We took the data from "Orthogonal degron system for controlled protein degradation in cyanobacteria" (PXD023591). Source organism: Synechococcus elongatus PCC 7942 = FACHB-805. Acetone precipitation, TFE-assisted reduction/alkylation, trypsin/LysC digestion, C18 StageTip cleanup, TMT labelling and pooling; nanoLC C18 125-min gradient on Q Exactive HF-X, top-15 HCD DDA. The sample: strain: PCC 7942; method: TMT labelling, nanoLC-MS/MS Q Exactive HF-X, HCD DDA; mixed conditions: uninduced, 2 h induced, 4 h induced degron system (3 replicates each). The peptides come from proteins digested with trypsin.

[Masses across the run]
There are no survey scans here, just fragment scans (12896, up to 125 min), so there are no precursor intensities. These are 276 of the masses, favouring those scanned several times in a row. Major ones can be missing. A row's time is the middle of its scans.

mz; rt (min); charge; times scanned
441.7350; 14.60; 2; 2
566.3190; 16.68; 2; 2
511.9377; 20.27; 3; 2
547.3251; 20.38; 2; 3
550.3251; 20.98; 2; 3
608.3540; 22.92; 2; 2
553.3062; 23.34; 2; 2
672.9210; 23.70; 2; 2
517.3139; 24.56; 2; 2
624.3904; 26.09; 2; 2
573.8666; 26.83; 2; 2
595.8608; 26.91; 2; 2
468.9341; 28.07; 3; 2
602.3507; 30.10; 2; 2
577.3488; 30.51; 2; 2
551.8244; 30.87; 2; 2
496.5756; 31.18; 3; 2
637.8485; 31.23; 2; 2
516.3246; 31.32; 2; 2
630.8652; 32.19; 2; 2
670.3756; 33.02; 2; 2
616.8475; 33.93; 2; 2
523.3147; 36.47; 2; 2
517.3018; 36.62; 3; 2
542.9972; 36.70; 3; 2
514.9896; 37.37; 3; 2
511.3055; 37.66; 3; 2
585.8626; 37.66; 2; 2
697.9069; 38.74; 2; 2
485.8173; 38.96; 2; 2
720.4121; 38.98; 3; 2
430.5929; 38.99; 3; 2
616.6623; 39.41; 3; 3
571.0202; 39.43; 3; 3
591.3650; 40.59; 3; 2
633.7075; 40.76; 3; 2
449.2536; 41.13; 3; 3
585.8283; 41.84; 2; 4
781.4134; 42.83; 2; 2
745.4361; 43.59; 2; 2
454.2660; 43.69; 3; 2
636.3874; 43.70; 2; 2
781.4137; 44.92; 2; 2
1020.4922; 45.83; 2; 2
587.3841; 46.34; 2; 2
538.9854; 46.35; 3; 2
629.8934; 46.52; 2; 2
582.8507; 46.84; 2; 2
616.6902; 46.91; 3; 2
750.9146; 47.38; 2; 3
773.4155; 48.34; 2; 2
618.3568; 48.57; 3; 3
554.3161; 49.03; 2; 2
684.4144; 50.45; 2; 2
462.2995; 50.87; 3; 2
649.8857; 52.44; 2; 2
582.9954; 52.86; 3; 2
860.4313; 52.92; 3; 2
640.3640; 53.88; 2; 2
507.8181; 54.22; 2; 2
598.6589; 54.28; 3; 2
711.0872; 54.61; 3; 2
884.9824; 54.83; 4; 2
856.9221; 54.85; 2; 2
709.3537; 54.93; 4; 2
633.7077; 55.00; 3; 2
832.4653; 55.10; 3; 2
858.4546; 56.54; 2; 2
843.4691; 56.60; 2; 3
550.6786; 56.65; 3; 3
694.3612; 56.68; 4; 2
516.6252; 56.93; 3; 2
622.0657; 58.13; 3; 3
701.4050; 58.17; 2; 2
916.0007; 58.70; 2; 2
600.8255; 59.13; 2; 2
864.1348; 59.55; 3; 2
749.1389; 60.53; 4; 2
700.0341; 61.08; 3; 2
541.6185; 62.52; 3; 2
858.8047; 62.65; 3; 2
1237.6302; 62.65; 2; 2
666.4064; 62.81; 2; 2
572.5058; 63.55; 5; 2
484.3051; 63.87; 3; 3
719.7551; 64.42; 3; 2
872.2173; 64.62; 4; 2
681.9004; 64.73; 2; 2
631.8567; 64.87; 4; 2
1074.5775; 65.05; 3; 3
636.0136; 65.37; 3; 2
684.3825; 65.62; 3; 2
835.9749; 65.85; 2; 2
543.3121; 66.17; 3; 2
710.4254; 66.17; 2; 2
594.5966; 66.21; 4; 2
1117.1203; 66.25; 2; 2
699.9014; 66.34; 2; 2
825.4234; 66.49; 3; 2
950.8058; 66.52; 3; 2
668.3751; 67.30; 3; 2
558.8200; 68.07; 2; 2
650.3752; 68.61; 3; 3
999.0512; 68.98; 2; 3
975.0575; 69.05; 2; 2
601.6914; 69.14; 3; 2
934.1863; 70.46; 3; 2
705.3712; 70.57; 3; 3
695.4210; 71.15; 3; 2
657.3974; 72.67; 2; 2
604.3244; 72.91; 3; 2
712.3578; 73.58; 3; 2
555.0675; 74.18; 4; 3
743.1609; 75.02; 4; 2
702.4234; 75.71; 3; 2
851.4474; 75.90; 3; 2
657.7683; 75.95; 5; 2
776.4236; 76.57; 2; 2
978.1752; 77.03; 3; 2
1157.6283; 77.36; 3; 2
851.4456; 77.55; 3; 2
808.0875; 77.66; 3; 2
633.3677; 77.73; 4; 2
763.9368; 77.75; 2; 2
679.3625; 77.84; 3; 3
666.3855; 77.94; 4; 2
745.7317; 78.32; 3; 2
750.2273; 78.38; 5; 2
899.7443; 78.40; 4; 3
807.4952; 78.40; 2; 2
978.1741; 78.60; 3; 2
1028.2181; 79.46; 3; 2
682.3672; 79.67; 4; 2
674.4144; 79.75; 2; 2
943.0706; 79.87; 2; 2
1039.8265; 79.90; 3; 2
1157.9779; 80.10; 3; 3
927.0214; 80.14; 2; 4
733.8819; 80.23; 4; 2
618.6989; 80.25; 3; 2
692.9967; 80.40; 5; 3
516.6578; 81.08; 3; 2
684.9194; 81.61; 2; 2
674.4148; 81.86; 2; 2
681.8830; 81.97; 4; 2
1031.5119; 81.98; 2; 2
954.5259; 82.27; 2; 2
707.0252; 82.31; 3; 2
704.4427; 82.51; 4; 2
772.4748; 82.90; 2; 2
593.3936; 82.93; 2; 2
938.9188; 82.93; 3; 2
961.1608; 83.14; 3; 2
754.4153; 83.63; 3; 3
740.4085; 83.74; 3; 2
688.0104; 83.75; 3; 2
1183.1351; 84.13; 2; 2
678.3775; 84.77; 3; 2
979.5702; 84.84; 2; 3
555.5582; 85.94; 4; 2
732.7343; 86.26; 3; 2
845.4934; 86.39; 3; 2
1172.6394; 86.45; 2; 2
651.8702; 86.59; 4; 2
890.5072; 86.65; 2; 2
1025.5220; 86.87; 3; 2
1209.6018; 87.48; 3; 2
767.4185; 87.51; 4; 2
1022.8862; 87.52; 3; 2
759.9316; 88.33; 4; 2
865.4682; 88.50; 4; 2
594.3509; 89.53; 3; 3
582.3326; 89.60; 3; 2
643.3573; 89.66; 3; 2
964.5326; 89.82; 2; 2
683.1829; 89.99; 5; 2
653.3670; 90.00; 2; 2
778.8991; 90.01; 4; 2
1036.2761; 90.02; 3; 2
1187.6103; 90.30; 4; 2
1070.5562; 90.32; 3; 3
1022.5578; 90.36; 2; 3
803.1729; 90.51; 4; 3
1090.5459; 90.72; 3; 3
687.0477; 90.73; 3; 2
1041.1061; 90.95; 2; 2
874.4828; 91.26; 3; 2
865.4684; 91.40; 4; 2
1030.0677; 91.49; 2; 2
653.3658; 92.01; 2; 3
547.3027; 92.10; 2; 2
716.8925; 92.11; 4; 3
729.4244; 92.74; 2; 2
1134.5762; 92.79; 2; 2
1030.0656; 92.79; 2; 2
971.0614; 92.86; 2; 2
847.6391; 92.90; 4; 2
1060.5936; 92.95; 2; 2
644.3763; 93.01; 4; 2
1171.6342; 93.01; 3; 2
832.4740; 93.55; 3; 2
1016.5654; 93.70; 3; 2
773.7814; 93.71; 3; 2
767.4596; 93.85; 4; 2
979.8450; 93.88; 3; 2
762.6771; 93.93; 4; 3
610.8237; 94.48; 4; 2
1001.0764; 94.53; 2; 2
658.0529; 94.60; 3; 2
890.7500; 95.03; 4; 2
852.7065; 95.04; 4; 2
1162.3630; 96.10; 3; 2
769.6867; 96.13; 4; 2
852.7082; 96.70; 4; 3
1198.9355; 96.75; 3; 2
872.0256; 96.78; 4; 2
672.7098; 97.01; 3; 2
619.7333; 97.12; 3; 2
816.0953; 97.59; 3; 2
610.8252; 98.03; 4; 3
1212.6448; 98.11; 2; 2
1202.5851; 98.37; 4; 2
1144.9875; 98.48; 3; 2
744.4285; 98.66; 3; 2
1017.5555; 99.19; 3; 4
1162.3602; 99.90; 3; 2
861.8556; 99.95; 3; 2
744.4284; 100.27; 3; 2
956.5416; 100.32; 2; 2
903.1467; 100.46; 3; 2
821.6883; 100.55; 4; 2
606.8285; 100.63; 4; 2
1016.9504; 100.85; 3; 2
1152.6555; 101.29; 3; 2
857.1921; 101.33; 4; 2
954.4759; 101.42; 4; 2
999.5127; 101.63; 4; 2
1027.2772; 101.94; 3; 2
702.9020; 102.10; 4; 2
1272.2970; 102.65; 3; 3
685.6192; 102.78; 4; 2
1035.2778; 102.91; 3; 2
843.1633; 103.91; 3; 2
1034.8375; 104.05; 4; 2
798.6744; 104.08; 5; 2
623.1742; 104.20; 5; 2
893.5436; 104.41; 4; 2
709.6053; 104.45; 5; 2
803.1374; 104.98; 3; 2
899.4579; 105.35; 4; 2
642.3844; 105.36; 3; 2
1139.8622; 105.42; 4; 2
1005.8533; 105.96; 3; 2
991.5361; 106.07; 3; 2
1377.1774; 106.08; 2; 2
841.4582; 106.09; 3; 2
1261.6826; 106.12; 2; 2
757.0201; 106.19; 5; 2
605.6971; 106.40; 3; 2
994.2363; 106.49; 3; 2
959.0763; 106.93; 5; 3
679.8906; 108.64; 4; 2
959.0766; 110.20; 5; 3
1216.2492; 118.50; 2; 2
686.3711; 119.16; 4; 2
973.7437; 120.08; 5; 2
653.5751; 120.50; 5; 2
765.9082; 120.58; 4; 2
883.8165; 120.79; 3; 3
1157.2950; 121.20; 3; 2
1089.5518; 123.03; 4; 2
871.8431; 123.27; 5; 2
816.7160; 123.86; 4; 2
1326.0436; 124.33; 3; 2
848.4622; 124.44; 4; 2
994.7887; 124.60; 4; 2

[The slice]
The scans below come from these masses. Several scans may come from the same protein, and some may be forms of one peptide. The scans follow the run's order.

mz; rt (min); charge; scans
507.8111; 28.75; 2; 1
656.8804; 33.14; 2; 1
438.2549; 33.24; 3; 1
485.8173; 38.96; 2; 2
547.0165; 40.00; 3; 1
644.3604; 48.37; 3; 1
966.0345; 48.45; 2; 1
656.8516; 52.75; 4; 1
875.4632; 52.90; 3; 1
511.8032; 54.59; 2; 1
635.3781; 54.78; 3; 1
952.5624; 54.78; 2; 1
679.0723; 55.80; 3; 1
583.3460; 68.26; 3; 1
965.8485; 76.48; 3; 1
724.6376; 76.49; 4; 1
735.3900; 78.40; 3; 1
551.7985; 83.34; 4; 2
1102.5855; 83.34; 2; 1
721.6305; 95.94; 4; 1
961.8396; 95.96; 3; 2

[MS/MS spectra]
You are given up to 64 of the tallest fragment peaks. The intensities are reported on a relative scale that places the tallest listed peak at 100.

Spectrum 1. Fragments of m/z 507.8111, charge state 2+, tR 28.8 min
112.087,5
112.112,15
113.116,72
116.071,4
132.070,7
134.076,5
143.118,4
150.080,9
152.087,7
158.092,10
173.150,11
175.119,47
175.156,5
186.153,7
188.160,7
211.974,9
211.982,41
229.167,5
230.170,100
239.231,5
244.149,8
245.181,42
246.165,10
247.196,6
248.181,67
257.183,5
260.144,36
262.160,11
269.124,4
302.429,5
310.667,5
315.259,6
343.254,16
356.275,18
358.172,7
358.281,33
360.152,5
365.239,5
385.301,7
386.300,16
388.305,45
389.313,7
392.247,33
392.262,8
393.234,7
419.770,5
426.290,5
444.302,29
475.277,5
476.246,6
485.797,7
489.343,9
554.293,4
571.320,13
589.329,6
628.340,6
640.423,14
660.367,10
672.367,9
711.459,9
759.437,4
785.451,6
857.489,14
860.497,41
Marked peaks:
* 175.119 = y(1) +R
* 571.320 = y(5)
* 672.367 = y(6) +T
* 343.254 = b(1) +[+229.1629]-L
* 444.302 = b(2) +T
* 640.423 = b(4) +PV
* 711.459 = b(5) +A
* 158.092 = y(1)-17
* 358.172 = y(3)-17
* 554.293 = y(5)-17
* 426.290 = b(2)-18
* 315.259 = a(1)
* 112.087 = immonium R-17
* 230.170 = tag ion
Ranked matches: {"[+229.1629]-LTPVAER": "confident"}

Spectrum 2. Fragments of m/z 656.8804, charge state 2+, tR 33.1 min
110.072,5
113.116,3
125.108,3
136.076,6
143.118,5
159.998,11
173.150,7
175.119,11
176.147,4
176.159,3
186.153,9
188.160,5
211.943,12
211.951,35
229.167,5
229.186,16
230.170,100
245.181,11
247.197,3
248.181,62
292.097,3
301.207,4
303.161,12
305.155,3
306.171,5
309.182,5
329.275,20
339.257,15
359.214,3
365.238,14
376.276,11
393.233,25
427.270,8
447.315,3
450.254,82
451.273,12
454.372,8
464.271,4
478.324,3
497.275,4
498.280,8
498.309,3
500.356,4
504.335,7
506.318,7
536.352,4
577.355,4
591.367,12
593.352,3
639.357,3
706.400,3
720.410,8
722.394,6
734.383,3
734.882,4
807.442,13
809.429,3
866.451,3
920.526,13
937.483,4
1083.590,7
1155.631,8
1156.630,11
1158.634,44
Marked peaks:
* 376.276 = y(1) +K[+229.1629]
* 447.315 = y(2) +A
* 504.335 = y(3) +G
* 591.367 = y(4) +S
* 720.410 = y(5) +E
* 807.442 = y(6) +S
* 920.526 = y(7) +L
* 393.233 = b(1) +[+229.1629]-Y
* 506.318 = b(2) +L
* 593.352 = b(3) +S
* 722.394 = b(4) +E
* 809.429 = b(5) +S
* 866.451 = b(6) +G
* 937.483 = b(7) +A
* 365.238 = a(1)
* 478.324 = a(2)
* 136.076 = immonium Y
* 230.170 = tag ion
Ranked matches: {"[+229.1629]-YLSESGAK[+229.1629]": "confident"}

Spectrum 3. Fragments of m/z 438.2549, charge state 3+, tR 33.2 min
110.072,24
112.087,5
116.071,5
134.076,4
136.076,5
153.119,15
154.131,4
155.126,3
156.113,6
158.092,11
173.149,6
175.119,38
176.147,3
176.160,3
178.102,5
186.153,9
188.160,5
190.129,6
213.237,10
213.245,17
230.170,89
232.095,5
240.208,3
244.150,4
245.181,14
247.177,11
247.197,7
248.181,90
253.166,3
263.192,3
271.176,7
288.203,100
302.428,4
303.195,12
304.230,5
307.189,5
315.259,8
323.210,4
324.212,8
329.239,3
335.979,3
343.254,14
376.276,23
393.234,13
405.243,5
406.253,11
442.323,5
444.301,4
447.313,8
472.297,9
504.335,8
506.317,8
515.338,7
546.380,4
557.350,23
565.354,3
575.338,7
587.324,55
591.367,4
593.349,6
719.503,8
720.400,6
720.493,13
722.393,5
Same neutral mass as scan 2, in a different charge state and at about the same time. The peaks in common include that scan's b(1), b(2), b(3), b(4), y(1), y(2), y(3) and y(4).
Marked peaks:
* 376.276 = y(1) +K[+229.1629]
* 447.313 = y(2) +A
* 504.335 = y(3) +G
* 591.367 = y(4) +S
* 393.234 = b(1) +[+229.1629]-Y
* 506.317 = b(2) +L
* 593.349 = b(3) +S
* 722.393 = b(4) +E
* 575.338 = b(3)-18
* 565.354 = a(3)
* 136.076 = immonium Y
* 230.170 = tag ion
Ranked matches: {"[+229.1629]-YLSESGAK[+229.1629]": "probable"}

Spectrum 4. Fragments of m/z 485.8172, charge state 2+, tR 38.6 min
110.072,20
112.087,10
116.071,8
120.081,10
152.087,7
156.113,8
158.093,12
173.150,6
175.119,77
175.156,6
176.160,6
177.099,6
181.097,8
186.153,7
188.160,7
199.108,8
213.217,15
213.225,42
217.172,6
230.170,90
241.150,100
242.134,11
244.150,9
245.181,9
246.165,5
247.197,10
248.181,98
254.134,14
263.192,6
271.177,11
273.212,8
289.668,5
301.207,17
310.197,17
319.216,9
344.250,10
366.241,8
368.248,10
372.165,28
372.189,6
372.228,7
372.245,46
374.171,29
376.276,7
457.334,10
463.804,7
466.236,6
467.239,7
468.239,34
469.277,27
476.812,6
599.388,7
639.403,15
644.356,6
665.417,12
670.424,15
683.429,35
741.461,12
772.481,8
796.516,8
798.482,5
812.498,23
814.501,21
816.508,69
Marked peaks:
* 175.119 = y(1) +R
* 599.388 = y(5)
* 670.424 = y(6) +A
* 301.207 = b(1) +[+229.1629]-A
* 372.245 = b(2) +A
* 683.429 = b(5) +LPT
* 796.516 = b(6) +I
* 158.093 = y(1)-17
* 271.177 = y(2)-17
* 372.228 = y(3)-17
* 469.277 = y(4)-17
* 665.417 = b(5)-18
* 273.212 = a(1)
* 344.250 = a(2)
* 457.334 = a(3)
* 476.812 = precursor-18^2
* 112.087 = immonium R-17
* 230.170 = tag ion
Ranked matches: {"[+229.1629]-AALPTIR": "probable"}

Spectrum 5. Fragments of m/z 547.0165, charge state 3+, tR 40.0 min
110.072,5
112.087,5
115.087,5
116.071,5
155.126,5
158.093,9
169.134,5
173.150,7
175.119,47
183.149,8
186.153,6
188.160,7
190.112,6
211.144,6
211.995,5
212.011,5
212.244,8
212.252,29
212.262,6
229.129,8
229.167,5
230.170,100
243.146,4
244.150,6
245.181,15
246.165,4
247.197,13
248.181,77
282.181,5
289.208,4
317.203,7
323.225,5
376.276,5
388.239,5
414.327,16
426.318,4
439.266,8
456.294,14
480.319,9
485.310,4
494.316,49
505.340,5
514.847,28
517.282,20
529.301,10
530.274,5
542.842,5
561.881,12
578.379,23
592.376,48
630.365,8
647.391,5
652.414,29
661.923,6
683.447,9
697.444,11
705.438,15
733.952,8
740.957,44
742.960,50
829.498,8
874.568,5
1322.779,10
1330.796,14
Marked peaks:
* 175.119 = y(1) +R
* 456.294 = y(4) +PLA
* 652.414 = y(6) +PV
* 505.340 = y(7)^2 +K[+229.1629]
* 561.881 = y(8)^2 +L
* 661.923 = y(10)^2 +AE
* 317.203 = b(1) +[+229.1629]-S
* 388.239 = b(2) +A
* 517.282 = b(3) +E
* 630.365 = b(4) +L
* 494.316 = b(5)^2 +K[+229.1629]
* 542.842 = b(6)^2 +P
* 592.376 = b(7)^2 +V
* 697.444 = b(9)^2 +PL
* 158.093 = y(1)-17
* 229.129 = y(2)-17
* 439.266 = y(4)-17
* 485.310 = b(5)-18^2
* 289.208 = a(1)
* 282.181 = internal PLA
* 112.087 = immonium R-17
* 230.170 = tag ion
Ranked matches: {"[+229.1629]-SAELK[+229.1629]PVPLAR": "confident"}

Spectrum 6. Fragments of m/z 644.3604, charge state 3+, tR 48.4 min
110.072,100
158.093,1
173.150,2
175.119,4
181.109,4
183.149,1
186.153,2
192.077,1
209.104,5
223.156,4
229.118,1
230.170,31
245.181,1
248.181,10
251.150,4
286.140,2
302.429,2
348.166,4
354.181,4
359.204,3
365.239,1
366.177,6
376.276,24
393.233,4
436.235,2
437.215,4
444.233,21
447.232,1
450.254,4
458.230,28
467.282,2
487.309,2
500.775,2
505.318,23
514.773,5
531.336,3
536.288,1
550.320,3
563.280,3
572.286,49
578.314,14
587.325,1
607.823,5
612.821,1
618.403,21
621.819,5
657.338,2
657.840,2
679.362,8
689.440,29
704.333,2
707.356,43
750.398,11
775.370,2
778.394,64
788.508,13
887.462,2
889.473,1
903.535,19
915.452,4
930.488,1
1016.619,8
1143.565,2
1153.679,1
Marked peaks:
* 376.276 = y(1) +K[+229.1629]
* 505.318 = y(2) +E
* 618.403 = y(3) +L
* 689.440 = y(4) +A
* 788.508 = y(5) +V
* 903.535 = y(6) +D
* 1016.619 = y(7) +L
* 1153.679 = y(8) +H
* 393.233 = b(1) +[+229.1629]-Y
* 450.254 = b(2) +G
* 578.314 = b(3) +Q
* 707.356 = b(4) +E
* 778.394 = b(5) +A
* 915.452 = b(6) +H
* 458.230 = b(6)^2
* 514.773 = b(7)^2 +L
* 1143.565 = b(8) +D
* 572.286 = b(8)^2
* 621.819 = b(9)^2 +V
* 657.338 = b(10)^2 +A
* 487.309 = y(2)-18
* 563.280 = b(8)-18^2
* 612.821 = b(9)-18^2
* 365.239 = a(1)
* 550.320 = a(3)
* 679.362 = a(4)
* 750.398 = a(5)
* 887.462 = a(6)
* 181.109 = internal AH-28
* 209.104 = internal AH
* 223.156 = internal HL-28
* 229.118 = internal LD
* 251.150 = internal HL
* 286.140 = internal DVA
* 366.177 = internal HLD
* 437.215 = internal AHLD
* 110.072 = immonium H
* 230.170 = tag ion
* 657.840 = b(10)^2 iso1
Ranked matches: {"[+229.1629]-YGQEAHLDVALEK[+229.1629]": "confident"}

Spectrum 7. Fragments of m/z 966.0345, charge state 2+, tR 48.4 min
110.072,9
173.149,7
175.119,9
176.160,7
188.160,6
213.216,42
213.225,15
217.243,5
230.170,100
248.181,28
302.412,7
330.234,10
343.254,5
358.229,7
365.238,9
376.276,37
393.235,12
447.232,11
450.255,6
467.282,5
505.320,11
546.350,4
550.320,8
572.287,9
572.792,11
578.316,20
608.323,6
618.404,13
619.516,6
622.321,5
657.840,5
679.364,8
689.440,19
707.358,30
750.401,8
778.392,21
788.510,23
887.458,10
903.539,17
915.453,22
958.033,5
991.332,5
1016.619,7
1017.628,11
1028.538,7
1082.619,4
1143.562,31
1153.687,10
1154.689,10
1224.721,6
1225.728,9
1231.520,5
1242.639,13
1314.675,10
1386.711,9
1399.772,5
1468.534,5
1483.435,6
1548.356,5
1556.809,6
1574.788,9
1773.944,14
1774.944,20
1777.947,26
The same neutral mass as scan 6, at another charge and at about the same time. Recurring here: that scan's y(1), y(2), y(3), y(4), y(5), y(6), y(7) and y(8).
Marked peaks:
* 376.276 = y(1) +K[+229.1629]
* 505.320 = y(2) +E
* 618.404 = y(3) +L
* 689.440 = y(4) +A
* 788.510 = y(5) +V
* 903.539 = y(6) +D
* 1016.619 = y(7) +L
* 1153.687 = y(8) +H
* 1224.721 = y(9) +A
* 393.235 = b(1) +[+229.1629]-Y
* 450.255 = b(2) +G
* 578.316 = b(3) +Q
* 707.358 = b(4) +E
* 778.392 = b(5) +A
* 915.453 = b(6) +H
* 1028.538 = b(7) +L
* 1143.562 = b(8) +D
* 572.287 = b(8)^2
* 1242.639 = b(9) +V
* 365.238 = a(1)
* 550.320 = a(3)
* 679.364 = a(4)
* 750.401 = a(5)
* 887.458 = a(6)
* 110.072 = immonium H
* 230.170 = tag ion
* 572.792 = b(8)^2 iso1
* 1154.689 = y(8) iso1
* 1225.728 = y(9) iso1
Ranked matches: {"[+229.1629]-YGQEAHLDVALEK[+229.1629]": "confident"}

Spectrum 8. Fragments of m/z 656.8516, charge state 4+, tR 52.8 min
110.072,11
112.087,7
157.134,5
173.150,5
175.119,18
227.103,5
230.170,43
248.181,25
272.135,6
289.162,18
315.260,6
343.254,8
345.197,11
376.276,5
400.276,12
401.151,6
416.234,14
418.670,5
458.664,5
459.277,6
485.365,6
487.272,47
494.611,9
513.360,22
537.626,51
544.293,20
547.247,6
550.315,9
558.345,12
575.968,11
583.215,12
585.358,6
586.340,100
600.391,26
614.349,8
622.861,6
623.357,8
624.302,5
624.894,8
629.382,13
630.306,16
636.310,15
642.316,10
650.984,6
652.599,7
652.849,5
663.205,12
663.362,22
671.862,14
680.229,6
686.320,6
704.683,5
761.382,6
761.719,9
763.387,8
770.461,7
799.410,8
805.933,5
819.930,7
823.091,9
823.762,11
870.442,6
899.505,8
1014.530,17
Marked peaks:
* 175.119 = y(1) +R
* 289.162 = y(2) +N
* 547.247 = y(4) +EE
* 550.315 = y(9)^2
* 663.362 = y(11)^2 +PE
* 494.611 = y(12)^3 +R
* 805.933 = y(13)^2 +E
* 537.626 = y(13)^3
* 575.968 = y(14)^3 +D
* 704.683 = y(18)^3
* 761.382 = y(20)^3 +GL
* 343.254 = b(1) +[+229.1629]-L
* 400.276 = b(2) +G
* 513.360 = b(3) +L
* 600.391 = b(4) +S
* 899.505 = b(7) +PSD
* 1014.530 = b(8) +D
* 763.387 = b(12)^2
* 819.930 = b(13)^2 +L
* 272.135 = y(2)-17
* 686.320 = y(5)-17
* 799.410 = y(6)-17
* 870.442 = y(7)-17
* 315.260 = a(1)
* 485.365 = a(3)
* 652.599 = precursor-17^4
* 112.087 = immonium R-17
* 230.170 = tag ion
* 652.849 = precursor-17^4 iso1
* 761.719 = y(20)^3 iso1
Ranked matches: {"[+229.1629]-LGLSPSDDERPELVALREENR": "confident"}

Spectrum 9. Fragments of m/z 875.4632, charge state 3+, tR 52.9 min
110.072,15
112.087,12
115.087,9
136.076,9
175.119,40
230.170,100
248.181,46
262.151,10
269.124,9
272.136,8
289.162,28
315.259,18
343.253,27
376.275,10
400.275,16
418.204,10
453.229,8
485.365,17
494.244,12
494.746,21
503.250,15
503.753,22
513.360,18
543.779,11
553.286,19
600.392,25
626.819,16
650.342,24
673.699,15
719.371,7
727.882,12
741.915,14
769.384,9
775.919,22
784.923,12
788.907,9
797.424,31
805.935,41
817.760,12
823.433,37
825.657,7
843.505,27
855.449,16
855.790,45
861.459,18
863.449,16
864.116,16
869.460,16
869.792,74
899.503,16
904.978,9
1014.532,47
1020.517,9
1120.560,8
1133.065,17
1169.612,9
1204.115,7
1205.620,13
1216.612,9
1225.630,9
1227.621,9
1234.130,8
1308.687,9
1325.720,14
Same neutral mass as scan 8, at another charge and at about the same time. The peaks in common include that scan's b(2), b(3), b(4), b(7), b(8), y(1), y(2) and y(13)^2.
Marked peaks:
* 175.119 = y(1) +R
* 289.162 = y(2) +N
* 418.204 = y(3) +E
* 1325.720 = y(11)
* 805.935 = y(13)^2 +ER
* 863.449 = y(14)^2 +D
* 343.253 = b(1) +[+229.1629]-L
* 400.275 = b(2) +G
* 513.360 = b(3) +L
* 600.392 = b(4) +S
* 899.503 = b(7) +PSD
* 1014.532 = b(8) +D
* 650.342 = b(10)^2 +ER
* 869.460 = b(14)^2
* 904.978 = b(15)^2 +A
* 1225.630 = b(20)^2
* 272.136 = y(2)-17
* 1308.687 = y(11)-17
* 797.424 = y(13)-17^2
* 1133.065 = y(20)-17^2
* 315.259 = a(1)
* 485.365 = a(3)
* 869.792 = precursor-17^3
* 112.087 = immonium R-17
* 230.170 = tag ion
Ranked matches: {"[+229.1629]-LGLSPSDDERPELVALREENR": "confident"}

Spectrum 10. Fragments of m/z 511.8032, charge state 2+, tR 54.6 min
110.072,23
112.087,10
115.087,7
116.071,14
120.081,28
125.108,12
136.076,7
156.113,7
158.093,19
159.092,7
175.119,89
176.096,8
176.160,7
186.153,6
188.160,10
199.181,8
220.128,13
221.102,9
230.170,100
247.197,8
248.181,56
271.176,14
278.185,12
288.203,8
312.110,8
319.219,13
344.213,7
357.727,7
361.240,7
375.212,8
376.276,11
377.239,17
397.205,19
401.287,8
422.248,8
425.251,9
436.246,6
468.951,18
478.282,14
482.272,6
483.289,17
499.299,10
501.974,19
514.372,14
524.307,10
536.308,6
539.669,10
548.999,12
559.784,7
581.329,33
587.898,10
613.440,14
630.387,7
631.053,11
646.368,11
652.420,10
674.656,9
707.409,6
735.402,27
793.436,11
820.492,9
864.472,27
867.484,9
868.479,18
Marked peaks:
* 175.119 = y(1) +R
* 288.203 = y(2) +L
* 499.299 = y(5) +GPG
* 646.368 = y(6) +F
* 377.239 = b(1) +[+229.1629]-F
* 524.307 = b(2) +F
* 581.329 = b(3) +G
* 735.402 = b(5) +PG
* 158.093 = y(1)-17
* 271.176 = y(2)-17
* 425.251 = y(4)-17
* 482.272 = y(5)-17
* 707.409 = a(5)
* 112.087 = immonium R-17
* 120.081 = immonium F
* 230.170 = tag ion
Ranked matches: {"[+229.1629]-FFGPGLR": "confident"}

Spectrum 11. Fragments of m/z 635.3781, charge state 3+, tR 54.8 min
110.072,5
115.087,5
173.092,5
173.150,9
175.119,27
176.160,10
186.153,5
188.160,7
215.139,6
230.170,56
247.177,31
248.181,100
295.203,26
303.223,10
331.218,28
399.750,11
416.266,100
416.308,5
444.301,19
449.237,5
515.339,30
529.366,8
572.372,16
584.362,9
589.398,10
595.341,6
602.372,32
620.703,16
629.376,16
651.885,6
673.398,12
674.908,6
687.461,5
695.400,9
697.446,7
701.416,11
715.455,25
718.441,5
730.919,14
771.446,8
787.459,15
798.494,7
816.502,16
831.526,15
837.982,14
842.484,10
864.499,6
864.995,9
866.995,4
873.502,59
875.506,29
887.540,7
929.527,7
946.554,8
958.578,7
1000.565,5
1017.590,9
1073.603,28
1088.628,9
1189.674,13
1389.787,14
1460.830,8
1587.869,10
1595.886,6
Marked peaks:
* 175.119 = y(1) +R
* 589.398 = y(3) +GK[+229.1629]
* 295.203 = y(3)^2
* 718.441 = y(4) +E
* 831.526 = y(5) +L
* 416.266 = y(5)^2
* 946.554 = y(6) +D
* 1017.590 = y(7) +A
* 1088.628 = y(8) +A
* 1189.674 = y(9) +T
* 595.341 = y(9)^2
* 651.885 = y(10)^2 +L
* 1389.787 = y(11) +S
* 695.400 = y(11)^2
* 1460.830 = y(12) +A
* 730.919 = y(12)^2
* 787.459 = y(13)^2 +L
* 331.218 = b(1) +[+229.1629]-T
* 444.301 = b(2) +L
* 515.339 = b(3) +A
* 602.372 = b(4) +S
* 715.455 = b(5) +L
* 816.502 = b(6) +T
* 887.540 = b(7) +A
* 958.578 = b(8) +A
* 1073.603 = b(9) +D
* 572.372 = y(3)-17
* 701.416 = y(4)-17
* 929.527 = y(6)-17
* 1000.565 = y(7)-17
* 584.362 = b(4)-18
* 697.446 = b(5)-18
* 798.494 = b(6)-18
* 303.223 = a(1)
* 416.308 = a(2)
* 687.461 = a(5)
* 629.376 = precursor-18^3
* 173.092 = internal TA
* 215.139 = internal LT
* 230.170 = tag ion
Ranked matches: {"[+229.1629]-TLASLTAADLEGK[+229.1629]R": "confident"}

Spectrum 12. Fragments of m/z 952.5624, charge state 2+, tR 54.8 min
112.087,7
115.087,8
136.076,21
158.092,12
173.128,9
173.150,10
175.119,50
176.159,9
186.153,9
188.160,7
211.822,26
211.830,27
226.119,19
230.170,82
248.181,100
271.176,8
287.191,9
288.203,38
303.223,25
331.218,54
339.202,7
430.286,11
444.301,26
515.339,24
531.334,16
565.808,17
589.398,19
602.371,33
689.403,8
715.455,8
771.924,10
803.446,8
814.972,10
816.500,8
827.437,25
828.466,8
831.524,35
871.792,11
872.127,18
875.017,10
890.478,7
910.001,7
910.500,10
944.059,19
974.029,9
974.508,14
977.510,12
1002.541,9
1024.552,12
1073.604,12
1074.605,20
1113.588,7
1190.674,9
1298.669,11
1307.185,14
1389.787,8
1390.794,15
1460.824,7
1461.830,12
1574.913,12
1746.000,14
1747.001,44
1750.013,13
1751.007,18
The same neutral mass as scan 11, in a different charge state and at about the same time. Shared peaks include scan 11's b(5), b(6), b(9), y(1), y(3), y(5), y(11) and y(12).
Marked peaks:
* 175.119 = y(1) +R
* 589.398 = y(3) +GK[+229.1629]
* 831.524 = y(5) +LE
* 1389.787 = y(11)
* 1460.824 = y(12) +A
* 331.218 = b(1) +[+229.1629]-T
* 444.301 = b(2) +L
* 515.339 = b(3) +A
* 602.371 = b(4) +S
* 715.455 = b(5) +L
* 816.500 = b(6) +T
* 1073.604 = b(9) +AAD
* 158.092 = y(1)-17
* 303.223 = a(1)
* 944.059 = precursor-17^2
* 112.087 = immonium R-17
* 230.170 = tag ion
* 1461.830 = y(12) iso1
Ranked matches: {"[+229.1629]-TLASLTAADLEGK[+229.1629]R": "confident"}

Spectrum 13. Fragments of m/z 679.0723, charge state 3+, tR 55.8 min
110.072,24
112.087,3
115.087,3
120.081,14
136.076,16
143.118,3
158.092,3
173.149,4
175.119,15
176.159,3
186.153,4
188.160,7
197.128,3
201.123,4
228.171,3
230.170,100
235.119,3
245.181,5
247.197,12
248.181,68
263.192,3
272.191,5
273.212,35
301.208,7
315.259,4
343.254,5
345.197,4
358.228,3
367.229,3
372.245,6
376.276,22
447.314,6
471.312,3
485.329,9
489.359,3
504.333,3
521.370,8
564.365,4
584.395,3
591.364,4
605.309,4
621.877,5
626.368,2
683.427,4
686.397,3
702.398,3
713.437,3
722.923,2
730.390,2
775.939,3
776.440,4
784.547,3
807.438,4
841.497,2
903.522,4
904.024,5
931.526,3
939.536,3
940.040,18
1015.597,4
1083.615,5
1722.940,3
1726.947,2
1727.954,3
Relative to scan 2, the neutral mass is about 722.45 Da heavier. Recurring here: scan 2's y(1), y(2), y(3), y(4) and y(6).
Marked peaks:
* 376.276 = y(1) +K[+229.1629]
* 447.314 = y(2) +A
* 504.333 = y(3) +G
* 591.364 = y(4) +S
* 807.438 = y(6) +SE
* 775.939 = y(12)^2
* 301.208 = b(1) +[+229.1629]-A
* 372.245 = b(2) +A
* 485.329 = b(3) +L
* 683.427 = b(5) +PT
* 722.923 = b(11)^2
* 702.398 = y(5)-18
* 564.365 = b(4)-18
* 273.212 = a(1)
* 112.087 = immonium R-17
* 136.076 = immonium Y
* 230.170 = tag ion
* 776.440 = y(12)^2 iso1
Ranked matches: {"[+229.1629]-AALPTIRYLSESGAK[+229.1629]": "confident"}

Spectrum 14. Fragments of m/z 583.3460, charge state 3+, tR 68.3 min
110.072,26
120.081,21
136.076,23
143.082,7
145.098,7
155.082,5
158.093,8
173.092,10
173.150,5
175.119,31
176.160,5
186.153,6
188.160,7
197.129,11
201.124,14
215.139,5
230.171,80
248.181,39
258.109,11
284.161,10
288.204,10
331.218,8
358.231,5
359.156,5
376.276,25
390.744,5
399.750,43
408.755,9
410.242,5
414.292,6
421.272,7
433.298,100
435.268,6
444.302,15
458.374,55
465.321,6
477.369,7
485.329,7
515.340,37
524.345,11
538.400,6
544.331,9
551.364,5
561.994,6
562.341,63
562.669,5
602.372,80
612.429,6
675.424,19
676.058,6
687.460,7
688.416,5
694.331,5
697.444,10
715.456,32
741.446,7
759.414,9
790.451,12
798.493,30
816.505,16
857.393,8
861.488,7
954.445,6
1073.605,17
Relative to scan 12, the neutral mass is about 156.09 Da lighter. Shared peaks include scan 12's b(1), b(2), b(3), b(4), b(5), b(6) and b(9). Shifted by that mass: scan 12's y(3) to 433.298 (y(2) here), y(5) to 675.424 (y(4) here).
Marked peaks:
* 376.276 = y(1) +K[+229.1629]
* 433.298 = y(2) +G
* 562.341 = y(3) +E
* 675.424 = y(4) +L
* 790.451 = y(5) +D
* 861.488 = y(6) +A
* 331.218 = b(1) +[+229.1629]-T
* 444.302 = b(2) +L
* 515.340 = b(3) +A
* 602.372 = b(4) +S
* 715.456 = b(5) +L
* 816.505 = b(6) +T
* 1073.605 = b(9) +AAD
* 544.331 = y(3)-18
* 697.444 = b(5)-18
* 798.493 = b(6)-18
* 687.460 = a(5)
* 143.082 = internal AA
* 145.098 = internal TA-28
* 155.082 = internal TA-18
* 173.092 = internal TA
* 197.129 = internal LT-18
* 201.124 = internal SL
* 215.139 = internal LT
* 258.109 = internal AAD
* 359.156 = internal TAAD
* 230.171 = tag ion
Ranked matches: {"[+229.1629]-TLASLTAADLEGK[+229.1629]": "confident"}

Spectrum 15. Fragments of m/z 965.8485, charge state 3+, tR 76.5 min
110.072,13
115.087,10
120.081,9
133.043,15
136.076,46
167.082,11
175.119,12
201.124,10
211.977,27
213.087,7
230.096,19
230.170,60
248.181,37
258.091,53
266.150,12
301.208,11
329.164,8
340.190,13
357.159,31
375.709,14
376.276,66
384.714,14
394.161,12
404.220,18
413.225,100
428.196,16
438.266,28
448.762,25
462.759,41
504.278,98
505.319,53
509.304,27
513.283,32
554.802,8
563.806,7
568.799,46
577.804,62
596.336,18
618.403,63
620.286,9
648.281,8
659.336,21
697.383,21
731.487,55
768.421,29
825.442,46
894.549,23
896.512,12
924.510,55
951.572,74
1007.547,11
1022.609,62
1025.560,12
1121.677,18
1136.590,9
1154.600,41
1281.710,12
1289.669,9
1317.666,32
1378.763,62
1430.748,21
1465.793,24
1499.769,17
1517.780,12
Marked peaks:
* 376.276 = y(1) +K[+229.1629]
* 505.319 = y(2) +E
* 618.403 = y(3) +L
* 731.487 = y(4) +L
* 894.549 = y(5) +Y
* 951.572 = y(6) +G
* 1022.609 = y(7) +A
* 1121.677 = y(8) +V
* 1281.710 = y(9) +C[+57.0215]
* 1378.763 = y(10) +P
* 1465.793 = y(11) +S
* 301.208 = b(1) +[+229.1629]-A
* 438.266 = b(2) +H
* 509.304 = b(3) +A
* 596.336 = b(4) +S
* 697.383 = b(5) +T
* 768.421 = b(6) +A
* 384.714 = b(6)^2
* 825.442 = b(7) +G
* 413.225 = b(7)^2
* 924.510 = b(8) +V
* 462.759 = b(8)^2
* 1025.560 = b(9) +T
* 513.283 = b(9)^2
* 1154.600 = b(10) +E
* 577.804 = b(10)^2
* 1317.666 = b(11) +Y
* 659.336 = b(11)^2
* 1430.748 = b(12) +L
* 1517.780 = b(13) +S
* 1289.669 = y(22)-17^2
* 340.190 = b(5)-18^2
* 375.709 = b(6)-18^2
* 404.220 = b(7)-18^2
* 1007.547 = b(9)-18
* 504.278 = b(9)-18^2
* 1136.590 = b(10)-18
* 568.799 = b(10)-18^2
* 1499.769 = b(13)-18
* 896.512 = a(8)
* 201.124 = internal VT
* 230.096 = internal PC[+57.0215]-28
* 258.091 = internal PC[+57.0215]
* 357.159 = internal PC[+57.0215]V
* 394.161 = internal TEY
* 428.196 = internal PC[+57.0215]VA
* 648.281 = internal PC[+57.0215]VAGY
* 110.072 = immonium H
* 133.043 = immonium C(cam)
* 136.076 = immonium Y
* 230.170 = tag ion
Ranked matches: {"[+229.1629]-AHASTAGVTEYLSPC[+57.0215]VAGYLLEK[+229.1629]": "confident"}

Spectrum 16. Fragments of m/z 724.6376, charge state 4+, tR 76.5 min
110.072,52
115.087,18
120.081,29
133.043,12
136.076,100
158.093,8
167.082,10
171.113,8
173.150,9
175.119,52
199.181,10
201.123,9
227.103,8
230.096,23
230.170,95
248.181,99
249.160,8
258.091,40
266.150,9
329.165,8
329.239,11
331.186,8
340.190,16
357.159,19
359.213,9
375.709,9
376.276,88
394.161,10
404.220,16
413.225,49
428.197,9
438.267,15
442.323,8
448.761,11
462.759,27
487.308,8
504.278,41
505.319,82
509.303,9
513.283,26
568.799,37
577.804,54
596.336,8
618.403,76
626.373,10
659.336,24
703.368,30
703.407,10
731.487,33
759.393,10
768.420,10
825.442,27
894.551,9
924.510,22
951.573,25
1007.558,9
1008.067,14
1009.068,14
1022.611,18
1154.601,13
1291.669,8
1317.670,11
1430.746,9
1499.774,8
The same neutral mass as scan 15, in a different charge state and at about the same time. The peaks in common include scan 15's b(12), y(1), y(2), y(3), y(4), y(5), y(6) and y(7).
Marked peaks:
* 376.276 = y(1) +K[+229.1629]
* 505.319 = y(2) +E
* 618.403 = y(3) +L
* 731.487 = y(4) +L
* 894.551 = y(5) +Y
* 951.573 = y(6) +G
* 1022.611 = y(7) +A
* 438.267 = b(2) +[+229.1629]-AH
* 509.303 = b(3) +A
* 596.336 = b(4) +S
* 768.420 = b(6) +TA
* 825.442 = b(7) +G
* 413.225 = b(7)^2
* 924.510 = b(8) +V
* 462.759 = b(8)^2
* 513.283 = b(9)^2 +T
* 1154.601 = b(10) +E
* 577.804 = b(10)^2
* 1317.670 = b(11) +Y
* 659.336 = b(11)^2
* 1430.746 = b(12) +L
* 759.393 = b(13)^2 +S
* 487.308 = y(2)-18
* 340.190 = b(5)-18^2
* 375.709 = b(6)-18^2
* 404.220 = b(7)-18^2
* 504.278 = b(9)-18^2
* 568.799 = b(10)-18^2
* 1499.774 = b(13)-18
* 171.113 = internal VA
* 201.123 = internal VT
* 230.096 = internal PC[+57.0215]-28
* 258.091 = internal PC[+57.0215]
* 357.159 = internal PC[+57.0215]V
* 394.161 = internal TEY
* 428.197 = internal PC[+57.0215]VA
* 110.072 = immonium H
* 133.043 = immonium C(cam)
* 136.076 = immonium Y
* 230.170 = tag ion
Ranked matches: {"[+229.1629]-AHASTAGVTEYLSPC[+57.0215]VAGYLLEK[+229.1629]": "confident"}

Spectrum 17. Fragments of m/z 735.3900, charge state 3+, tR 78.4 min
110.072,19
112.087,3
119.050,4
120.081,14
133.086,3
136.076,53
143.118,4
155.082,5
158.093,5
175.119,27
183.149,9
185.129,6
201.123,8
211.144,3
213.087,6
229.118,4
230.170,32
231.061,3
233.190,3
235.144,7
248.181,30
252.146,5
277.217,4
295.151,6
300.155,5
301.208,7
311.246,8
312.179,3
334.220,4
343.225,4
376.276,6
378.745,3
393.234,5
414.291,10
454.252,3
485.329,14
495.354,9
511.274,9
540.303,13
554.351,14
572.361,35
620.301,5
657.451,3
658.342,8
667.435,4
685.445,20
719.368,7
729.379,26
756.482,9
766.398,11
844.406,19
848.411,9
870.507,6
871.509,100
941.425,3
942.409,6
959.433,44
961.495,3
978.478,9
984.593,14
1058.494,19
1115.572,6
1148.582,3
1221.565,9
Marked peaks:
* 175.119 = y(1) +R
* 312.179 = y(2) +H
* 454.252 = y(4) +AA
* 511.274 = y(5) +G
* 658.342 = y(6) +F
* 729.379 = y(7) +A
* 844.406 = y(8) +D
* 301.208 = b(1) +[+229.1629]-A
* 414.291 = b(2) +L
* 485.329 = b(3) +A
* 572.361 = b(4) +S
* 685.445 = b(5) +L
* 756.482 = b(6) +A
* 871.509 = b(7) +D
* 984.593 = b(8) +I
* 158.093 = y(1)-17
* 295.151 = y(2)-17
* 941.425 = y(9)-17
* 554.351 = b(4)-18
* 667.435 = b(5)-18
* 657.451 = a(5)
* 185.129 = internal LA
* 201.123 = internal SL
* 229.118 = internal DI
* 300.155 = internal LAD
* 110.072 = immonium H
* 112.087 = immonium R-17
* 120.081 = immonium F
* 136.076 = immonium Y
* 230.170 = tag ion
Ranked matches: {"[+229.1629]-ALASLADIYVNDAFGAAHR": "confident"}

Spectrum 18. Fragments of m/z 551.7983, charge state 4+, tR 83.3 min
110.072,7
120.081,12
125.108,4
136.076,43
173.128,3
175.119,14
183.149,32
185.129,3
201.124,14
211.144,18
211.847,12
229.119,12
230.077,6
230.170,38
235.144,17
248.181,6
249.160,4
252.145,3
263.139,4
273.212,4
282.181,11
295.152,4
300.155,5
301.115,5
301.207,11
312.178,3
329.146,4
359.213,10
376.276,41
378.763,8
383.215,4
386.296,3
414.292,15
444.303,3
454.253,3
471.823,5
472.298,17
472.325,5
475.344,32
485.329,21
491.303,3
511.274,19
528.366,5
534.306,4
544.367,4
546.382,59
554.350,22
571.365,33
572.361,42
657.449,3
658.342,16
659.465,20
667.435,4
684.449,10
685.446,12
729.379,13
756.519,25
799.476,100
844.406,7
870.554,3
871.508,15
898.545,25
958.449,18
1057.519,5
The same neutral mass as scan 17, in a different charge state, but 5 min later. Shared peaks include that scan's b(7), y(1), y(2), y(4), y(5), y(6), y(7) and y(8).
Marked peaks:
* 175.119 = y(1) +R
* 312.178 = y(2) +H
* 383.215 = y(3) +A
* 454.253 = y(4) +A
* 511.274 = y(5) +G
* 658.342 = y(6) +F
* 729.379 = y(7) +A
* 844.406 = y(8) +D
* 958.449 = y(9) +N
* 1057.519 = y(10) +V
* 301.207 = b(1) +[+229.1629]-A
* 414.292 = b(2) +L
* 485.329 = b(3) +A
* 572.361 = b(4) +S
* 685.446 = b(5) +L
* 871.508 = b(7) +AD
* 295.152 = y(2)-17
* 554.350 = b(4)-18
* 667.435 = b(5)-18
* 273.212 = a(1)
* 386.296 = a(2)
* 544.367 = a(4)
* 657.449 = a(5)
* 300.155 = internal LAD
* 301.115 = internal NDA
* 329.146 = internal VND
* 110.072 = immonium H
* 120.081 = immonium F
* 136.076 = immonium Y
* 230.170 = tag ion
Ranked matches: {"[+229.1629]-ALASLADIYVNDAFGAAHR": "confident"}
Another precursor seems to contribute: [+229.1629]-EIVIDVPLAVK[+229.1629], 3+, precursor 552.02. Ions: y(1) 376.276, b(2) 472.298, y(2) 475.344, y(3) 546.382, b(3) 571.365, y(4) 659.465, b(4) 684.449, y(5) 756.519, b(5) 799.476, b(6) 898.545

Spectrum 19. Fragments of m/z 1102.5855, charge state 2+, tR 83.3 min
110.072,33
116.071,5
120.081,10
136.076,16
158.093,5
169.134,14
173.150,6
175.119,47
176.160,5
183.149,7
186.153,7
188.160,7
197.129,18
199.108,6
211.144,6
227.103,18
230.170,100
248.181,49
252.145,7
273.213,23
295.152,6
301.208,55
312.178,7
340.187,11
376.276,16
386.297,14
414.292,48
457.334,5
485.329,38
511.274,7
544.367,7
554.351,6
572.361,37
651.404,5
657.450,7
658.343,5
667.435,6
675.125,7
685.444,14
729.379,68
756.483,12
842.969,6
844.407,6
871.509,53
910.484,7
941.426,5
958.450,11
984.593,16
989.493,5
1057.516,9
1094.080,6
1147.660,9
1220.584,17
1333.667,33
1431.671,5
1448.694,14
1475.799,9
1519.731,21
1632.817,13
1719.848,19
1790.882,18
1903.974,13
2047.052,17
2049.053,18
Same neutral mass as scan 18, in a different charge state and at about the same time. Recurring here: scan 18's y(1), y(2), y(5), y(6), y(7), y(8), y(9) and y(10).
Marked peaks:
* 175.119 = y(1) +R
* 312.178 = y(2) +H
* 511.274 = y(5) +GAA
* 658.343 = y(6) +F
* 729.379 = y(7) +A
* 844.407 = y(8) +D
* 958.450 = y(9) +N
* 1057.516 = y(10) +V
* 1220.584 = y(11) +Y
* 1333.667 = y(12) +I
* 1448.694 = y(13) +D
* 1519.731 = y(14) +A
* 1632.817 = y(15) +L
* 1719.848 = y(16) +S
* 1790.882 = y(17) +A
* 1903.974 = y(18) +L
* 301.208 = b(1) +[+229.1629]-A
* 414.292 = b(2) +L
* 485.329 = b(3) +A
* 572.361 = b(4) +S
* 685.444 = b(5) +L
* 756.483 = b(6) +A
* 871.509 = b(7) +D
* 984.593 = b(8) +I
* 1147.660 = b(9) +Y
* 1475.799 = b(12) +VND
* 158.093 = y(1)-17
* 295.152 = y(2)-17
* 941.426 = y(9)-17
* 1431.671 = y(13)-17
* 554.351 = b(4)-18
* 667.435 = b(5)-18
* 273.213 = a(1)
* 386.297 = a(2)
* 457.334 = a(3)
* 544.367 = a(4)
* 657.450 = a(5)
* 1094.080 = precursor-17^2
* 110.072 = immonium H
* 120.081 = immonium F
* 136.076 = immonium Y
* 230.170 = tag ion
Ranked matches: {"[+229.1629]-ALASLADIYVNDAFGAAHR": "confident"}

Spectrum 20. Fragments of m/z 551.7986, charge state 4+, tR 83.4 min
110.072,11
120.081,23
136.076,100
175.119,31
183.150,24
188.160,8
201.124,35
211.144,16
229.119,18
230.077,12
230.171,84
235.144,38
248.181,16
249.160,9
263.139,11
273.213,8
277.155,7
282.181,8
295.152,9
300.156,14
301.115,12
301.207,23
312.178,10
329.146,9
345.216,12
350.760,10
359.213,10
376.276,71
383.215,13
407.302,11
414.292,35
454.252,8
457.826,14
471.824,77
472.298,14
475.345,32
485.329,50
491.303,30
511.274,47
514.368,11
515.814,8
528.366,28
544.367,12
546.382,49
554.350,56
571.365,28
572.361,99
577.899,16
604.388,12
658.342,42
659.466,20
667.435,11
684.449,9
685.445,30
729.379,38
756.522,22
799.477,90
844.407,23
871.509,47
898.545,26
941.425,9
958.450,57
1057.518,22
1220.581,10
Same precursor as scan 18 and at about the same time. Shared peaks include that scan's y(3), y(4), y(5), y(6), y(7), y(8), y(9) and y(10).
Marked peaks:
* 175.119 = y(1) +R
* 312.178 = y(2) +H
* 383.215 = y(3) +A
* 454.252 = y(4) +A
* 511.274 = y(5) +G
* 658.342 = y(6) +F
* 729.379 = y(7) +A
* 844.407 = y(8) +D
* 958.450 = y(9) +N
* 1057.518 = y(10) +V
* 1220.581 = y(11) +Y
* 301.207 = b(1) +[+229.1629]-A
* 414.292 = b(2) +L
* 485.329 = b(3) +A
* 572.361 = b(4) +S
* 685.445 = b(5) +L
* 871.509 = b(7) +AD
* 295.152 = y(2)-17
* 941.425 = y(9)-17
* 554.350 = b(4)-18
* 667.435 = b(5)-18
* 273.213 = a(1)
* 544.367 = a(4)
* 201.124 = internal SL
* 229.119 = internal DI
* 230.077 = internal ND
* 235.144 = internal YV-28
* 249.160 = internal IY-28
* 263.139 = internal YV
* 277.155 = internal IY
* 300.156 = internal LAD
* 301.115 = internal NDA
* 329.146 = internal VND
* 110.072 = immonium H
* 120.081 = immonium F
* 136.076 = immonium Y
* 230.171 = tag ion
Ranked matches: {"[+229.1629]-ALASLADIYVNDAFGAAHR": "confident"}
Another precursor seems to contribute: [+229.1629]-EIVIDVPLAVK[+229.1629], 3+, precursor 552.02. Ions: y(1) 376.276, b(2) 472.298, y(2) 475.345, y(3) 546.382, b(3) 571.365, y(4) 659.466, b(4) 684.449, y(5) 756.522, b(5) 799.477, b(6) 898.545

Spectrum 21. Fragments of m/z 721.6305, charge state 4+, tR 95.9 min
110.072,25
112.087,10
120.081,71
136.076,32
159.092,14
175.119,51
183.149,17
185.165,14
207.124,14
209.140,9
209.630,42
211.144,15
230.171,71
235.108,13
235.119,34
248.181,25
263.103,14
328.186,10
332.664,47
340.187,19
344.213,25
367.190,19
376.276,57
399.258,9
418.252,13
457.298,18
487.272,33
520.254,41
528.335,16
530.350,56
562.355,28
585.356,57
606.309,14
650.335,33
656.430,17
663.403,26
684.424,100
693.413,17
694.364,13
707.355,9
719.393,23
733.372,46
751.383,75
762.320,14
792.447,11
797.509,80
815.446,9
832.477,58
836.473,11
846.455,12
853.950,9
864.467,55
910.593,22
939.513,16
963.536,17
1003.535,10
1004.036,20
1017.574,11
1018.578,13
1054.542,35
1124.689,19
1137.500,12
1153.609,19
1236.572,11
Marked peaks:
* 376.276 = y(1) +K[+229.1629]
* 562.355 = y(2) +W
* 663.403 = y(3) +T
* 792.447 = y(4) +E
* 939.513 = y(5) +F
* 1054.542 = y(6) +D
* 1153.609 = y(7) +V
* 694.364 = y(9)^2 +PH
* 487.272 = b(3) +[+229.1629]-EGA
* 650.335 = b(4) +Y
* 751.383 = b(5) +T
* 864.467 = b(6) +L
* 963.536 = b(7) +V
* 733.372 = b(5)-18
* 846.455 = b(6)-18
* 836.473 = a(6)
* 328.186 = internal VLD
* 110.072 = immonium H
* 120.081 = immonium F
* 136.076 = immonium Y
* 159.092 = immonium W
* 230.171 = tag ion
Ranked matches: {"[+229.1629]-EGAYTLVLDFASPHVDFETWK[+229.1629]": "confident"}
Another precursor seems to contribute: [+229.1629]-NIAGVIIVDFIDMDSRR, 3+, precursor 721.73. Ions: y(1) 175.119, y(3) 418.252, b(2) 457.298, b(3) 528.335, b(4) 585.356, b(5) 684.424, b(6) 797.509, b(7) 910.593, b(9) 1124.689

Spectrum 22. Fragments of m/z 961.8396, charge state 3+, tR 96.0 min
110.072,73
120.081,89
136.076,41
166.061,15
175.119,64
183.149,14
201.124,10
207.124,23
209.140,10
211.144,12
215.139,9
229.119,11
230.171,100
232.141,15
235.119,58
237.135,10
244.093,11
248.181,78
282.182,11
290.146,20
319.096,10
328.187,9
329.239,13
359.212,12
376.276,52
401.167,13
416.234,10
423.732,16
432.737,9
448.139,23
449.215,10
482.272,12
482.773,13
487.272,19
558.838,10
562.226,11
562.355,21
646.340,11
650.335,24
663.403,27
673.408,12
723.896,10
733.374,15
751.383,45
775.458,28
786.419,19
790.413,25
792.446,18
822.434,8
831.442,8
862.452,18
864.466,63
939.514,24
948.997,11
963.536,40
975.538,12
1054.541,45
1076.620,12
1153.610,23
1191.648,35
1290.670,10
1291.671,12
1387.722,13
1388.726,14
Same neutral mass as scan 21, in a different charge state and at about the same time. The peaks in common include scan 21's b(7), y(1), y(2), y(3), y(4), y(5), y(6) and y(7).
Marked peaks:
* 376.276 = y(1) +K[+229.1629]
* 562.355 = y(2) +W
* 663.403 = y(3) +T
* 792.446 = y(4) +E
* 939.514 = y(5) +F
* 1054.541 = y(6) +D
* 1153.610 = y(7) +V
* 1290.670 = y(8) +H
* 1387.722 = y(9) +P
* 359.212 = b(1) +[+229.1629]-E
* 416.234 = b(2) +G
* 487.272 = b(3) +A
* 650.335 = b(4) +Y
* 751.383 = b(5) +T
* 864.466 = b(6) +L
* 963.536 = b(7) +V
* 1076.620 = b(8) +L
* 1191.648 = b(9) +D
* 733.374 = b(5)-18
* 201.124 = internal LD-28
* 207.124 = internal PH-28
* 209.140 = internal HV-28
* 215.139 = internal TL
* 229.119 = internal LD
* 235.119 = internal PH
* 237.135 = internal HV
* 328.187 = internal VLD
* 449.215 = internal PHVD
* 110.072 = immonium H
* 120.081 = immonium F
* 136.076 = immonium Y
* 230.171 = tag ion
* 1291.671 = y(8) iso1
* 1388.726 = y(9) iso1
Ranked matches: {"[+229.1629]-EGAYTLVLDFASPHVDFETWK[+229.1629]": "confident"}

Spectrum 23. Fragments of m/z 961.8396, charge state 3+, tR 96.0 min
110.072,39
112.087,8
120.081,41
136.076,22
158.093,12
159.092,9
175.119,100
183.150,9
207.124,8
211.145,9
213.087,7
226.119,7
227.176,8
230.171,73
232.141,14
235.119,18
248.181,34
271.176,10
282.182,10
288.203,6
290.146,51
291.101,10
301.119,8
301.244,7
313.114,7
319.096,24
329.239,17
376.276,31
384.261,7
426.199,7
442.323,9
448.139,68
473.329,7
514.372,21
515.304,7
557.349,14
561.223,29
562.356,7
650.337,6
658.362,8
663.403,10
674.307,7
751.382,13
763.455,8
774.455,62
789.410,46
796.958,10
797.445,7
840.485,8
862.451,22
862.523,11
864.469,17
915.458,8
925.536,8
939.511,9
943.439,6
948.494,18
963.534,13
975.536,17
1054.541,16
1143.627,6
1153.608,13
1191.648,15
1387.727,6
The same precursor as scan 22 and at about the same time. The peaks in common include scan 22's b(9), y(1), y(2), y(3), y(5), y(6), y(7) and y(9).
Marked peaks:
* 376.276 = y(1) +K[+229.1629]
* 562.356 = y(2) +W
* 663.403 = y(3) +T
* 939.511 = y(5) +FE
* 1054.541 = y(6) +D
* 1153.608 = y(7) +V
* 1387.727 = y(9) +PH
* 650.337 = b(4)
* 751.382 = b(5) +T
* 864.469 = b(6) +L
* 963.534 = b(7) +V
* 1191.648 = b(9) +LD
* 110.072 = immonium H
* 120.081 = immonium F
* 136.076 = immonium Y
* 159.092 = immonium W
* 230.171 = tag ion
Ranked matches: {"[+229.1629]-EGAYTLVLDFASPHVDFETWK[+229.1629]": "confident"}

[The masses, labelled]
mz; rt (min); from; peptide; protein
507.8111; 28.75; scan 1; [+229.1629]-LTPVAER; pgk
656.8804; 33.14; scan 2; [+229.1629]-YLSESGAK[+229.1629]; pgk
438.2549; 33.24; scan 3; [+229.1629]-YLSESGAK[+229.1629]; pgk
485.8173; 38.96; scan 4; [+229.1629]-AALPTIR; pgk
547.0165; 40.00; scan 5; [+229.1629]-SAELK[+229.1629]PVPLAR; DUF2854 domain-containing protein (Q31N42)
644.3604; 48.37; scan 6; [+229.1629]-YGQEAHLDVALEK[+229.1629]; DUF2854 domain-containing protein (Q31N42)
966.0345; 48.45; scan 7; [+229.1629]-YGQEAHLDVALEK[+229.1629]; DUF2854 domain-containing protein (Q31N42)
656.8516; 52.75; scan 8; [+229.1629]-LGLSPSDDERPELVALREENR; DUF2854 domain-containing protein (Q31N42)
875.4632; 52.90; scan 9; [+229.1629]-LGLSPSDDERPELVALREENR; DUF2854 domain-containing protein (Q31N42)
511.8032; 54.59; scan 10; [+229.1629]-FFGPGLR; DUF2854 domain-containing protein (Q31N42)
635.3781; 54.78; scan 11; [+229.1629]-TLASLTAADLEGK[+229.1629]R; pgk
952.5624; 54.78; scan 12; [+229.1629]-TLASLTAADLEGK[+229.1629]R; pgk
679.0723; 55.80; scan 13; [+229.1629]-AALPTIRYLSESGAK[+229.1629]; pgk
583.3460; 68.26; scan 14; [+229.1629]-TLASLTAADLEGK[+229.1629]; pgk
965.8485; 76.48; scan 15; [+229.1629]-AHASTAGVTEYLSPC[+57.0215]VAGYLLEK[+229.1629]; pgk
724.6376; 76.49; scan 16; [+229.1629]-AHASTAGVTEYLSPC[+57.0215]VAGYLLEK[+229.1629]; pgk
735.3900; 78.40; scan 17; [+229.1629]-ALASLADIYVNDAFGAAHR; pgk
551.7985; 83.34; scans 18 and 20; [+229.1629]-ALASLADIYVNDAFGAAHR; pgk
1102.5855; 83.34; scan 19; [+229.1629]-ALASLADIYVNDAFGAAHR; pgk
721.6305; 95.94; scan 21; [+229.1629]-EGAYTLVLDFASPHVDFETWK[+229.1629]; DUF2854 domain-containing protein (Q31N42)
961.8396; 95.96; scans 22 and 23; [+229.1629]-EGAYTLVLDFASPHVDFETWK[+229.1629]; DUF2854 domain-containing protein (Q31N42)

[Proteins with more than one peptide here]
- Scans 1, 2, 3, 4, 11, 12, 13, 14, 15, 16, 17, 18, 19 and 20: 8 peptides of Phosphoglycerate kinase (pgk, Q31P73). These scans cover residues 5-18, 43-57, 77-83 and 137-178 of its 402 residues.
- Scans 5, 6, 7, 8, 9, 10, 21, 22 and 23: 5 peptides of DUF2854 domain-containing protein (Synpcc7942_1497, Q31N42). These scans cover residues 53-63, 92-146 and 155-161 of its 186 residues.